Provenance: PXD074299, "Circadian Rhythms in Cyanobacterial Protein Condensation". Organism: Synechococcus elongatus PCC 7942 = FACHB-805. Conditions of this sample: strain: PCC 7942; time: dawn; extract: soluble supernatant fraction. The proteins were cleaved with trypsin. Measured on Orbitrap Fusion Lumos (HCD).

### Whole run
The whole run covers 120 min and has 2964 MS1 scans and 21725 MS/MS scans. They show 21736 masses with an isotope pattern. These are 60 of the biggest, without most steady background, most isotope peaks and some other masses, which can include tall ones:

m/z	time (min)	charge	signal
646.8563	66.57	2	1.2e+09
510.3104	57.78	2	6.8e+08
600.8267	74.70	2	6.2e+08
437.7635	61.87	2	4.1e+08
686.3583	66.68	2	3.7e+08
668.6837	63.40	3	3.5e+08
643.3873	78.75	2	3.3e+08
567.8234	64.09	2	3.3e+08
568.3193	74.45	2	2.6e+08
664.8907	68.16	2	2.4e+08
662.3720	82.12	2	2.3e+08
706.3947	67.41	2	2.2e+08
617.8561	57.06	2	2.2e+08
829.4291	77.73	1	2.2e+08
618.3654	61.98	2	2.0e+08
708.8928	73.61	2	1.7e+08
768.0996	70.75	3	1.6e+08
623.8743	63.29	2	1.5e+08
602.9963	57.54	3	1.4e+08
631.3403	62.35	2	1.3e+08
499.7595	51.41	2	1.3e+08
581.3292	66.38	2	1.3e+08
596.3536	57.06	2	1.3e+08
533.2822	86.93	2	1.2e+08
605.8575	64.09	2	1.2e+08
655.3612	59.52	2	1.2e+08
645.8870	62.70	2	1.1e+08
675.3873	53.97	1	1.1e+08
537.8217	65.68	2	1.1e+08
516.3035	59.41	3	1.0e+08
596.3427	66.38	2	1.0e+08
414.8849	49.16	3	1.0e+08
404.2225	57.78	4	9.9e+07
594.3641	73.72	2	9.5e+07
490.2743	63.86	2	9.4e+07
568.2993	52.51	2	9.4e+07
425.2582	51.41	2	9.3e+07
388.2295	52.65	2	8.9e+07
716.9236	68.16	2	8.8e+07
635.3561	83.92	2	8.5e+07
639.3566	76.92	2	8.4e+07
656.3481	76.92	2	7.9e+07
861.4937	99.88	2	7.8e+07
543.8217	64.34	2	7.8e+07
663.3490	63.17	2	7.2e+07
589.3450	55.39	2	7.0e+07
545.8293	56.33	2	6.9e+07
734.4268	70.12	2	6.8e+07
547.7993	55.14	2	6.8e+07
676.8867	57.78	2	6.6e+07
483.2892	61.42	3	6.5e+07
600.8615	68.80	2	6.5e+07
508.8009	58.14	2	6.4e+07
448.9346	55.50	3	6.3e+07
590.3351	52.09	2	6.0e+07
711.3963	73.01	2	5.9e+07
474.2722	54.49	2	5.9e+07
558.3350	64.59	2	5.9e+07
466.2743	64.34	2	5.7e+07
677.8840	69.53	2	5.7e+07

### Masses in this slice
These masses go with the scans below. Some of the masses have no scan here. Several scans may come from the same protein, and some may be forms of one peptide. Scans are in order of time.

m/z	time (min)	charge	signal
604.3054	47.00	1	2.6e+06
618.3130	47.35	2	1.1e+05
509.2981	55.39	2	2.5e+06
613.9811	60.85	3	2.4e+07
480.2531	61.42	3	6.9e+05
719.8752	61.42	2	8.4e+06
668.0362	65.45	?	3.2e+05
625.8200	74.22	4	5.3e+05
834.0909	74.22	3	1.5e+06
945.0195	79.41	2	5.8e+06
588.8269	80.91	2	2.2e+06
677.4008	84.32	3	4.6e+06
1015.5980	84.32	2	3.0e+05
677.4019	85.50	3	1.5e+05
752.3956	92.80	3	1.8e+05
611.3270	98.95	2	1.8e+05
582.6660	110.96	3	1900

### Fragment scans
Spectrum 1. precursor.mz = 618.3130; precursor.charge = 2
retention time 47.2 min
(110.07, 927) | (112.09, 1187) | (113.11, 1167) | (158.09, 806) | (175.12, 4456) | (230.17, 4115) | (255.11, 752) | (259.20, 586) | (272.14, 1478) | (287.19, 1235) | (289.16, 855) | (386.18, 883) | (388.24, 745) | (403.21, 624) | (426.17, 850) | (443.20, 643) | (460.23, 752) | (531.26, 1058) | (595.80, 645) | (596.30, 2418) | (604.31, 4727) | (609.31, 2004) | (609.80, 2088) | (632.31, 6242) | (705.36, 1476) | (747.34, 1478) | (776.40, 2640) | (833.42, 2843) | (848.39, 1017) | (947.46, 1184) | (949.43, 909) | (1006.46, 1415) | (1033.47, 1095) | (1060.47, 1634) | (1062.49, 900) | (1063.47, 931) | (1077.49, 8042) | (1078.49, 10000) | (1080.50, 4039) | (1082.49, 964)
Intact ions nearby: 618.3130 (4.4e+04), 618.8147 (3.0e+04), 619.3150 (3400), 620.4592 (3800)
Peak assignments: 175.12 [y1 +R]; 289.16 [y2 +N]; 403.21 [y3 +N]; 460.23 [y4 +G]; 531.26 [y5 +A]; 632.31 [y6 +T]; 747.34 [y7 +D]; 848.39 [y8 +T]; 949.43 [y9 +T]; 287.19 [b1 +(tmt)-G]; 388.24 [b2 +T]; 604.31 [b4 +TD]; 705.36 [b5 +T]; 776.40 [b6 +A]; 833.42 [b7 +G]; 947.46 [b8 +N]; 158.09 [y1-NH3]; 272.14 [y2-NH3]; 386.18 [y3-NH3]; 443.20 [y4-NH3]; 259.20 [a1]; 609.31 [prec-H2O²⁺]; 609.80 [prec-NH3²⁺]; 112.09 [immonium R-NH3]; 230.17 [tag ion]
Interpretation: (tmt)-GTTDTAGNNR, probability 99%
Source protein: Translocation and assembly module TamB C-terminal domain-containing protein (Synpcc7942_1788, Q31MA1)

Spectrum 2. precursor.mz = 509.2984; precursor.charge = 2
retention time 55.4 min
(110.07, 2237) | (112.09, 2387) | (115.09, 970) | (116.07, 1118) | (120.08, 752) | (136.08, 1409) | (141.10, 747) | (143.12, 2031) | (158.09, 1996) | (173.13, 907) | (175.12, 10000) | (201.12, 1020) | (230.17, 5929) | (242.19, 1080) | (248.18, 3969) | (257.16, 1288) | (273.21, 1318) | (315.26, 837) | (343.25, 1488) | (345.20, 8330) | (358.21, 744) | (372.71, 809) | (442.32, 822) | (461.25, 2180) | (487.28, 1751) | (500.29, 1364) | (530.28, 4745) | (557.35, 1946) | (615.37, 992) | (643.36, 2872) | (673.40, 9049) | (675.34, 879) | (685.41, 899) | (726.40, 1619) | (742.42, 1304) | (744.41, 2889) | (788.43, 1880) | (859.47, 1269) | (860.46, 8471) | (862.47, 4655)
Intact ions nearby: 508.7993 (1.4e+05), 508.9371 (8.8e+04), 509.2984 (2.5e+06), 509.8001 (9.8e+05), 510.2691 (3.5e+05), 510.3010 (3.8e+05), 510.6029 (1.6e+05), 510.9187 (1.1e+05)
Peak assignments: 175.12 [y1 +R]; 673.40 [y6]; 345.20 [b1 +(tmt)-N(deam)]; 530.28 [b3 +GQ]; 643.36 [b4 +I]; 744.41 [b5 +T]; 158.09 [y1-NH3]; 257.16 [y2-NH3]; 358.21 [y3-NH3]; 726.40 [b5-H2O]; 615.37 [a4]; 500.29 [prec-H2O²⁺]; 173.13 [int TV-CO]; 201.12 [int TV]; 112.09 [immonium R-NH3]; 230.17 [tag ion]
Interpretation: (tmt)-N(deam)GQITVR, probability 99%
Source protein: Phycobilisome rod-core linker polypeptide (Synpcc7942_2030, Q31LK9)

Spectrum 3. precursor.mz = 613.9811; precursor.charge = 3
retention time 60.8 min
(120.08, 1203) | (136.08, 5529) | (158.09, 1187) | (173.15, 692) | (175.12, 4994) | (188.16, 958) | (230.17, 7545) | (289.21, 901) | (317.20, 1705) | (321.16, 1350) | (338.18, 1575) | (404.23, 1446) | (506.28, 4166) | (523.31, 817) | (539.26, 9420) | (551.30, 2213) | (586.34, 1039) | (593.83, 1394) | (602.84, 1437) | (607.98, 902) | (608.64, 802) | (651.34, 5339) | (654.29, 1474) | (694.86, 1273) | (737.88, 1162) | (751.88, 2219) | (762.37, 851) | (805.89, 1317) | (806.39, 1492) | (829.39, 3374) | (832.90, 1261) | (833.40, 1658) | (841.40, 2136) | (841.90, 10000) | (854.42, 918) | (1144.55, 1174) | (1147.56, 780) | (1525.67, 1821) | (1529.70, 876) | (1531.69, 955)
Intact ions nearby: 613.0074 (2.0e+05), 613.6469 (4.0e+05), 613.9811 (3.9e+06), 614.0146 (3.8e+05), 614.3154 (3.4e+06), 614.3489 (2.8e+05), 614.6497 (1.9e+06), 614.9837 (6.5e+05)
Peak assignments: 175.12 [y1 +R]; 338.18 [y2 +Y]; 539.26 [y4 +SN]; 654.29 [y5 +N(deam)]; 506.28 [y6²⁺ +K(tmt)]; 762.37 [y10²⁺]; 317.20 [b1 +(tmt)-S]; 404.23 [b2 +S]; 551.30 [b3 +F]; 829.39 [b5 +YD]; 593.83 [b6²⁺ +K(tmt)]; 651.34 [b7²⁺ +N(deam)]; 694.86 [b8²⁺ +S]; 751.88 [b9²⁺ +N]; 158.09 [y1-NH3]; 321.16 [y2-NH3]; 289.21 [a1]; 523.31 [a3]; 607.98 [prec-H2O³⁺]; 120.08 [immonium F]; 136.08 [immonium Y]; 230.17 [tag ion]
Interpretation: (tmt)-SSFYDK(tmt)N(deam)SNYR, probability 98%
Source protein: Phycobilisome rod-core linker polypeptide (Synpcc7942_2030, Q31LK9)

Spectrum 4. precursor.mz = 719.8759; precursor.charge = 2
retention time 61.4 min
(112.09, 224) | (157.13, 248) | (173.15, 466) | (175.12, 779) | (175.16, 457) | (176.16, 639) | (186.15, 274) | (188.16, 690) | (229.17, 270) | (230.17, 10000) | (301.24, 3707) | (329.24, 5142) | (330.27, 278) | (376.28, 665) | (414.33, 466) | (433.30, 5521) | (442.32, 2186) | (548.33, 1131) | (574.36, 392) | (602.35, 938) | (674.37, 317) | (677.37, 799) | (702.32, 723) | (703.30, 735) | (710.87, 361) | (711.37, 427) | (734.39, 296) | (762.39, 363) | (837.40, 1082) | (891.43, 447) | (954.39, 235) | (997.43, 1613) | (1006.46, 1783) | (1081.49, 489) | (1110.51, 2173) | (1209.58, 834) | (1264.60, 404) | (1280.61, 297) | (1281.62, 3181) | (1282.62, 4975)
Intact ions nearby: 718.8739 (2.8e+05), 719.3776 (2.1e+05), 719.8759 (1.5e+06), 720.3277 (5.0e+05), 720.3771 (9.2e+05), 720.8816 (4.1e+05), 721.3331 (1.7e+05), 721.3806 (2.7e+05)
Peak assignments: 376.28 [y1 +K(tmt)]; 433.30 [y2 +G]; 548.33 [y3 +N(deam)]; 677.37 [y4 +E]; 837.40 [y5 +C(cam)]; 997.43 [y6 +C(cam)]; 1110.51 [y7 +L]; 329.24 [b1 +(tmt)-V]; 442.32 [b2 +L]; 602.35 [b3 +C(cam)]; 762.39 [b4 +C(cam)]; 891.43 [b5 +E]; 1006.46 [b6 +N(deam)]; 301.24 [a1]; 414.33 [a2]; 574.36 [a3]; 734.39 [a4]; 710.87 [prec-H2O²⁺]; 711.37 [prec-NH3²⁺]; 230.17 [tag ion]
Interpretation: (tmt)-VLC(cam)C(cam)EN(deam)GK(tmt), probability 99%
Source protein: Serine--glyoxylate transaminase (Synpcc7942_0191, Q31RU6)

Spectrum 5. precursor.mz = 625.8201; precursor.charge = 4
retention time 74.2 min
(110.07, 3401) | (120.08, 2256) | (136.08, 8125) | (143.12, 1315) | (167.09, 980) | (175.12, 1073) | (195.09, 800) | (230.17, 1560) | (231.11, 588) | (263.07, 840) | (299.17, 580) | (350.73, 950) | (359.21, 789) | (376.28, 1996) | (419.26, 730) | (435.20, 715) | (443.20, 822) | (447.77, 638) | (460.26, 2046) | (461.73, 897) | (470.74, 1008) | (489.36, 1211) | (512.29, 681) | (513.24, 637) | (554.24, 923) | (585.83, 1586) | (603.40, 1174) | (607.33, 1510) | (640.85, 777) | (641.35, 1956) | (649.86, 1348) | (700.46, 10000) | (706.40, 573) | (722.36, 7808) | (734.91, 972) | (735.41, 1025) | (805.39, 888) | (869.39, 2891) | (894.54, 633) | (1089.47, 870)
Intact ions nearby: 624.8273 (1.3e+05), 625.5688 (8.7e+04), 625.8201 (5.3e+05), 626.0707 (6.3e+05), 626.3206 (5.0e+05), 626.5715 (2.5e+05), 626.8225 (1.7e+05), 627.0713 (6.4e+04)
Peak assignments: 376.28 [y1 +K(tmt)]; 489.36 [y2 +L]; 603.40 [y3 +N]; 700.46 [y4 +P]; 350.73 [y4²⁺]; 419.26 [y5²⁺ +H]; 894.54 [y6 +G]; 447.77 [y6²⁺]; 512.29 [y7²⁺ +E]; 585.83 [y8²⁺ +F]; 649.86 [y9²⁺ +Q]; 706.40 [y10²⁺ +I]; 734.91 [y11²⁺ +G]; 359.21 [b1 +(tmt)-E]; 460.26 [b2 +T]; 607.33 [b3 +F]; 722.36 [b4 +D]; 869.39 [b5 +M(ox)]; 1089.47 [b7 +YG]; 640.85 [y9-H2O²⁺]; 641.35 [y9-NH3²⁺]; 805.39 [b5-CH4SO]; 167.09 [int GH-CO]; 195.09 [int GH]; 263.07 [int DM(ox)]; 299.17 [int GIQ]; 110.07 [immonium H]; 120.08 [immonium F]; 136.08 [immonium Y]; 230.17 [tag ion]; 735.41 [y11²⁺ isotope]
Interpretation: (tmt)-ETFDM(ox)YGIQFEGHPNLK(tmt), probability 99%
Source protein: NAD(P)H-quinone oxidoreductase subunit J (ndhJ, Q31P07)

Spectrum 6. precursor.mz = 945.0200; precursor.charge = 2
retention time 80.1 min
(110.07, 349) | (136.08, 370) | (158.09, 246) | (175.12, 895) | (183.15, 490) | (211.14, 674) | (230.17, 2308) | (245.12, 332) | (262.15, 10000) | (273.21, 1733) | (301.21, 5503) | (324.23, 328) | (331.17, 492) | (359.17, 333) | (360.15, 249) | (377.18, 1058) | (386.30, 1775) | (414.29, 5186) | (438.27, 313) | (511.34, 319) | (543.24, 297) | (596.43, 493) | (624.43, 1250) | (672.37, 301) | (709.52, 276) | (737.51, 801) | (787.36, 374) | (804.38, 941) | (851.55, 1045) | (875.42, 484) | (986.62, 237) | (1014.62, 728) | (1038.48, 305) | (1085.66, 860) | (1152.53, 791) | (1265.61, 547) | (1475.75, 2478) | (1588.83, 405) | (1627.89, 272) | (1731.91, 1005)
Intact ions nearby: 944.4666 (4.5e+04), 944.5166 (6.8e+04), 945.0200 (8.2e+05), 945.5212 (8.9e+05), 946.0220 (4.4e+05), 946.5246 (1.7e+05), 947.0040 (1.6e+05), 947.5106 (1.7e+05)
Peak assignments: 175.12 [y1 +R]; 262.15 [y2 +S]; 377.18 [y3 +N(deam)]; 804.38 [y7]; 875.42 [y8 +A]; 1038.48 [y9 +Y]; 1152.53 [y10 +N]; 1265.61 [y11 +L]; 1475.75 [y13 +PL]; 1588.83 [y14 +L]; 301.21 [b1 +(tmt)-A]; 414.29 [b2 +L]; 511.34 [b3 +P]; 624.43 [b4 +L]; 737.51 [b5 +L]; 851.55 [b6 +N]; 1014.62 [b7 +Y]; 1085.66 [b8 +A]; 1627.89 [b13]; 158.09 [y1-NH3]; 245.12 [y2-NH3]; 359.17 [y3-H2O]; 360.15 [y3-NH3]; 787.36 [y7-NH3]; 273.21 [a1]; 386.30 [a2]; 596.43 [a4]; 709.52 [a5]; 986.62 [a7]; 183.15 [int LP-CO]; 211.14 [int LP]; 324.23 [int LPL]; 438.27 [int PLLN]; 543.24 [int PTTQN(deam)]; 672.37 [int PLLNYA]; 136.08 [immonium Y]; 230.17 [tag ion]
Interpretation: (tmt)-ALPLLNYAPTTQN(deam)SR, probability 99%
Source protein: Phycobilisome rod-core linker polypeptide (Synpcc7942_2030, Q31LK9)

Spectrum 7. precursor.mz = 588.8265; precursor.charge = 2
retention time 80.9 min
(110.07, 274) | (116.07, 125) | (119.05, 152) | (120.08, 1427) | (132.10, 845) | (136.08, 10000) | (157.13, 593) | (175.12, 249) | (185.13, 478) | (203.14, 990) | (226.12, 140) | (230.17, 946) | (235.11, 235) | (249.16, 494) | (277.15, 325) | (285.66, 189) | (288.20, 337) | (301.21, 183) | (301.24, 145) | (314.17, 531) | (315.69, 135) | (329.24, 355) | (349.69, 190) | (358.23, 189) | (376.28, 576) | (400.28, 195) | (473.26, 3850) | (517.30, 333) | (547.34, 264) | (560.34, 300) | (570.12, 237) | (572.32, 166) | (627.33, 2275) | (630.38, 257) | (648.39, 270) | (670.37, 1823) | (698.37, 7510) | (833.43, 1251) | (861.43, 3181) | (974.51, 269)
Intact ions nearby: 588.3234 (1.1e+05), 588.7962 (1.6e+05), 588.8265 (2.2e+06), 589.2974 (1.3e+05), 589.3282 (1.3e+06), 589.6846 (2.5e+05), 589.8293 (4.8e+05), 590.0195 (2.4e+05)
Peak assignments: 132.10 [y1 +L]; 203.14 [y2 +A]; 301.21 [b1 +(tmt)-A]; 358.23 [b2 +G]; 473.26 [b3 +D]; 627.33 [b5 +PG]; 698.37 [b6 +A]; 861.43 [b7 +Y]; 974.51 [b8 +L]; 185.13 [y2-H2O]; 670.37 [a6]; 833.43 [a7]; 226.12 [int PGA]; 235.11 [int AY]; 249.16 [int YL-CO]; 277.15 [int YL]; 136.08 [immonium Y]; 230.17 [tag ion]
Interpretation: (tmt)-AGDPGAYLAL, probability 99%
Source protein: Phycobilisome rod-core linker polypeptide (Synpcc7942_2030, Q31LK9)

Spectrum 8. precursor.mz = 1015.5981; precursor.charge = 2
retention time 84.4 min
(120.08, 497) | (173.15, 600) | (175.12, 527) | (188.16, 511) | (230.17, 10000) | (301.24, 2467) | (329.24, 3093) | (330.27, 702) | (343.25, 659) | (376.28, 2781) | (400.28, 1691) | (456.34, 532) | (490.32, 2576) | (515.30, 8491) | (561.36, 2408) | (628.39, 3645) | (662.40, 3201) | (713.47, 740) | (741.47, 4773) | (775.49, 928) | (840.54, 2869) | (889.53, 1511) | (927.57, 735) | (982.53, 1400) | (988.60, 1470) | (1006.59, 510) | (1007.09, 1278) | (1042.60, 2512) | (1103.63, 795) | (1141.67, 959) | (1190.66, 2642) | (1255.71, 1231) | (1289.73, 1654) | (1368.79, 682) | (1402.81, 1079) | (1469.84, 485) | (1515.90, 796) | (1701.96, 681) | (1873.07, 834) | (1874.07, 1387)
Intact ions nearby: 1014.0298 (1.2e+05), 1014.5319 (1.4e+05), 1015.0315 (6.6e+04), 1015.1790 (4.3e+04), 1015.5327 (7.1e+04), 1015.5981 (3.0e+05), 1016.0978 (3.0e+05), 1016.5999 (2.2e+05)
Peak assignments: 376.28 [y1 +K(tmt)]; 490.32 [y2 +N]; 561.36 [y3 +A]; 662.40 [y4 +T]; 775.49 [y5 +I]; 889.53 [y6 +N]; 988.60 [y7 +V]; 1103.63 [y8 +D]; 1190.66 [y9 +S]; 1289.73 [y10 +V]; 1402.81 [y11 +L]; 1515.90 [y12 +L]; 1701.96 [y14 +AD]; 329.24 [b1 +(tmt)-V]; 400.28 [b2 +A]; 515.30 [b3 +D]; 628.39 [b4 +L]; 741.47 [b5 +L]; 840.54 [b6 +V]; 927.57 [b7 +S]; 1042.60 [b8 +D]; 1141.67 [b9 +V]; 1255.71 [b10 +N]; 1368.79 [b11 +I]; 1469.84 [b12 +T]; 301.24 [a1]; 713.47 [a5]; 1006.59 [prec-H2O²⁺]; 1007.09 [prec-NH3²⁺]; 230.17 [tag ion]
Interpretation: (tmt)-VADLLVSDVNITANK(tmt), probability 99%
Source protein: Serine hydroxymethyltransferase (glyA, Q31RK5)

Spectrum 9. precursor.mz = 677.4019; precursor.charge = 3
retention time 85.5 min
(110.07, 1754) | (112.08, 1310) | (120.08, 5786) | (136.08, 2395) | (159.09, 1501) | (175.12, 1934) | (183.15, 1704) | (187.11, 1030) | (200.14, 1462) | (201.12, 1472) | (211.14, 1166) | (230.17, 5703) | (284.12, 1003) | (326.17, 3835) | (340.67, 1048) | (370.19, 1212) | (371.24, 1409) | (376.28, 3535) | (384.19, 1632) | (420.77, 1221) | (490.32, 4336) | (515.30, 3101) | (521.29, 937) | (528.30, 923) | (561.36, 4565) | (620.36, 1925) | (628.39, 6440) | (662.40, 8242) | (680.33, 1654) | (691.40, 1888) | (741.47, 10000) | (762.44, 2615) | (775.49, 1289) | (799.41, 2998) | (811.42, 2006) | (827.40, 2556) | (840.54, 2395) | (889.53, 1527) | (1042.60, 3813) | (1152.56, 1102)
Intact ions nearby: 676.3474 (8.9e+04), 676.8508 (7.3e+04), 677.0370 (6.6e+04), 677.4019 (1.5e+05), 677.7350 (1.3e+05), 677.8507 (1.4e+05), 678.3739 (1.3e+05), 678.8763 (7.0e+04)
Same neutral mass as scan 8, at another charge. The peaks in common include that scan's b6, b8, y1, y2, y3, y4, y5 and y6.
Peak assignments: 376.28 [y1 +K(tmt)]; 490.32 [y2 +N]; 561.36 [y3 +A]; 662.40 [y4 +T]; 775.49 [y5 +I]; 889.53 [y6 +N]; 515.30 [b3 +(tmt)-VAD]; 628.39 [b4 +L]; 741.47 [b5 +L]; 840.54 [b6 +V]; 1042.60 [b8 +SD]; 187.11 [int VS]; 230.17 [tag ion]
Interpretation: (tmt)-VADLLVSDVNITANK(tmt), probability 99%
Source protein: Serine hydroxymethyltransferase (glyA, Q31RK5)
Looks chimeric with: (tmt)-GYAVAALENVALWHER, 3+, precursor 676.70. Ions: 175.12 [y1]; 521.29 [b3]; 620.36 [b4]; 691.40 [b5]; 762.44 [b6]; 811.42 [y6]

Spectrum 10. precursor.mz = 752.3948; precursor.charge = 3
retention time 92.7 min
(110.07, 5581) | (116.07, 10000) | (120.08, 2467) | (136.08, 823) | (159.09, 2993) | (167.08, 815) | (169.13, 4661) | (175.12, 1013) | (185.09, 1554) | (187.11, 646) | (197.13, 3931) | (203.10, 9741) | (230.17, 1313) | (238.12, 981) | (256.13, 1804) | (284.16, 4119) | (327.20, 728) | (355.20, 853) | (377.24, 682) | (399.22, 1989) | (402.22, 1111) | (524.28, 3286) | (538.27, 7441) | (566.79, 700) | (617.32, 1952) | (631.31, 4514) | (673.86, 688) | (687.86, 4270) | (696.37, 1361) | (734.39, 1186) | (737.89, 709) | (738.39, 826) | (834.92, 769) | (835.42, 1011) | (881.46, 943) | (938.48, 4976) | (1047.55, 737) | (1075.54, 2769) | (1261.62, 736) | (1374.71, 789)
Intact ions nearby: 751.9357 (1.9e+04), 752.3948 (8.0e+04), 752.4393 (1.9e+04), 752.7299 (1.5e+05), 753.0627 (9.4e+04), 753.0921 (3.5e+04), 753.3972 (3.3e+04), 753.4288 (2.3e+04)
Peak assignments: 116.07 [y1 +P]; 203.10 [y2 +S]; 399.22 [y4 +PV]; 377.24 [b1 +(tmt)-F]; 734.39 [b4 +VEE]; 881.46 [b5 +F]; 938.48 [b6 +G]; 1075.54 [b7 +H]; 538.27 [b7²⁺]; 1261.62 [b8 +W]; 631.31 [b8²⁺]; 1374.71 [b9 +L]; 687.86 [b9²⁺]; 185.09 [y2-H2O]; 284.16 [y3-H2O]; 834.92 [b12-H2O²⁺]; 1047.55 [a7]; 169.13 [int VP-CO]; 187.11 [int VS]; 197.13 [int VP]; 238.12 [int PSA-H2O]; 256.13 [int PSA]; 355.20 [int PSAV]; 110.07 [immonium H]; 120.08 [immonium F]; 159.09 [immonium W]; 230.17 [tag ion]; 835.42 [b12-H2O²⁺ isotope]
Interpretation: (tmt)-FVEEFGHWLQPSAVPVSP, probability 99%
Source protein: Queuine tRNA-ribosyltransferase (tgt, Q8GAA6)

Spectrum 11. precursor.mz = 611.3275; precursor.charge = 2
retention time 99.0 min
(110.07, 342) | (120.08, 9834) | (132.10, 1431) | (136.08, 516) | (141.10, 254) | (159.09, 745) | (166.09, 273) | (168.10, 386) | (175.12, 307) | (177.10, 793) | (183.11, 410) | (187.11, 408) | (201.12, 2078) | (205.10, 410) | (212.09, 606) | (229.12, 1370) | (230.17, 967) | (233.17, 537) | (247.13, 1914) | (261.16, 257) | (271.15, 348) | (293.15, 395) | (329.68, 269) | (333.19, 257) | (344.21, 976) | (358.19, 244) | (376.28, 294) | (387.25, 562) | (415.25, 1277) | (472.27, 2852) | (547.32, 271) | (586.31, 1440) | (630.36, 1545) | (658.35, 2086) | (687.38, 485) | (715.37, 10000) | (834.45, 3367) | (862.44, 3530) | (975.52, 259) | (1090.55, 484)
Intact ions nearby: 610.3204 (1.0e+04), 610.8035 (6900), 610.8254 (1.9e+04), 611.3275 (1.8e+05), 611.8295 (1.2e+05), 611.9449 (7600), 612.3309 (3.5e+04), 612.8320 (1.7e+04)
Peak assignments: 132.10 [y1 +L]; 247.13 [y2 +D]; 344.21 [b1 +(tmt)-N]; 415.25 [b2 +A]; 472.27 [b3 +G]; 658.35 [b4 +W]; 715.37 [b5 +G]; 862.44 [b6 +F]; 975.52 [b7 +L]; 1090.55 [b8 +D]; 229.12 [y2-H2O]; 387.25 [a2]; 630.36 [a4]; 687.38 [a5]; 834.45 [a6]; 177.10 [int GF-CO]; 205.10 [int GF]; 233.17 [int FL-CO]; 261.16 [int FL]; 120.08 [immonium F]; 159.09 [immonium W]; 230.17 [tag ion]
Interpretation: (tmt)-NAGWGFLDL, probability 99%
Source protein: Photosystem II assembly protein Ycf48 (ycf48, Q31P11)

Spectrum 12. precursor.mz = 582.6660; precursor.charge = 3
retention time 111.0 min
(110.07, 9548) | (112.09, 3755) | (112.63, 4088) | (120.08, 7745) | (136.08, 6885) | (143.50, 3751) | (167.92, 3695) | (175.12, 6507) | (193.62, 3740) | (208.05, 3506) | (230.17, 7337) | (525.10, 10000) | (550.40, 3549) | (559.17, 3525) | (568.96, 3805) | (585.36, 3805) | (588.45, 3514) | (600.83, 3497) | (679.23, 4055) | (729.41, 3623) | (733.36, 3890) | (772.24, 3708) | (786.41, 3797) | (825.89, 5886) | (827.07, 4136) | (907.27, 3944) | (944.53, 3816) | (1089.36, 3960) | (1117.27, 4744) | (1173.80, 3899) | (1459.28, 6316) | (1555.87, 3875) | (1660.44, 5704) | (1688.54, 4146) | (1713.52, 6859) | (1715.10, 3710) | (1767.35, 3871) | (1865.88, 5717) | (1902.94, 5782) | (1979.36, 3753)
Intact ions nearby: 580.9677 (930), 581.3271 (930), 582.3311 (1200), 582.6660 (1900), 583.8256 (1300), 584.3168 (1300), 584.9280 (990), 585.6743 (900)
Peak assignments: none
Interpretation: unidentified

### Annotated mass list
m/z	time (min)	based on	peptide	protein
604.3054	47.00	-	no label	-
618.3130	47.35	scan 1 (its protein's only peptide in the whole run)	(tmt)-GTTDTAGNNR	Translocation and assembly module TamB C-terminal domain-containing protein (Q31MA1) (rests on one peptide)
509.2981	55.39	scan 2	(tmt)-N(deam)GQITVR	Phycobilisome rod-core linker polypeptide (Q31LK9)
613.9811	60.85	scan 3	(tmt)-SSFYDK(tmt)N(deam)SNYR	Phycobilisome rod-core linker polypeptide (Q31LK9)
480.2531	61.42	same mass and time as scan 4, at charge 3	(tmt)-VLC(cam)C(cam)EN(deam)GK(tmt)	Serine--glyoxylate transaminase (Q31RU6)
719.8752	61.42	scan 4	(tmt)-VLC(cam)C(cam)EN(deam)GK(tmt)	Serine--glyoxylate transaminase (Q31RU6)
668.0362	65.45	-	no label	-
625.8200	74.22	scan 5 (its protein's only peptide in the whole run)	(tmt)-ETFDM(ox)YGIQFEGHPNLK(tmt)	ndhJ (rests on one peptide)
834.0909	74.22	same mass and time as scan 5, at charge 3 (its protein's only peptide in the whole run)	(tmt)-ETFDM(ox)YGIQFEGHPNLK(tmt)	ndhJ (rests on one peptide)
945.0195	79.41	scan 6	(tmt)-ALPLLNYAPTTQN(deam)SR	Phycobilisome rod-core linker polypeptide (Q31LK9)
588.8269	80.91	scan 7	(tmt)-AGDPGAYLAL	Phycobilisome rod-core linker polypeptide (Q31LK9)
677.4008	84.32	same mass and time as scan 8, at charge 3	(tmt)-VADLLVSDVNITANK(tmt)	glyA
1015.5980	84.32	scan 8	(tmt)-VADLLVSDVNITANK(tmt)	glyA
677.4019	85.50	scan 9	(tmt)-VADLLVSDVNITANK(tmt)	glyA
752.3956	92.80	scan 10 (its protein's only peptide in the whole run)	(tmt)-FVEEFGHWLQPSAVPVSP	tgt (rests on one peptide)
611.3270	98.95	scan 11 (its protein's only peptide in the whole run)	(tmt)-NAGWGFLDL	ycf48 (rests on one peptide)
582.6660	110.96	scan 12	no label	-

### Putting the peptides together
- Scans 2, 3, 6 and 7: 4 peptides of Phycobilisome rod-core linker polypeptide (Synpcc7942_2030, Q31LK9). These scans cover residues 2-16, 72-78, 92-102 and 213-222 of its 250 residues.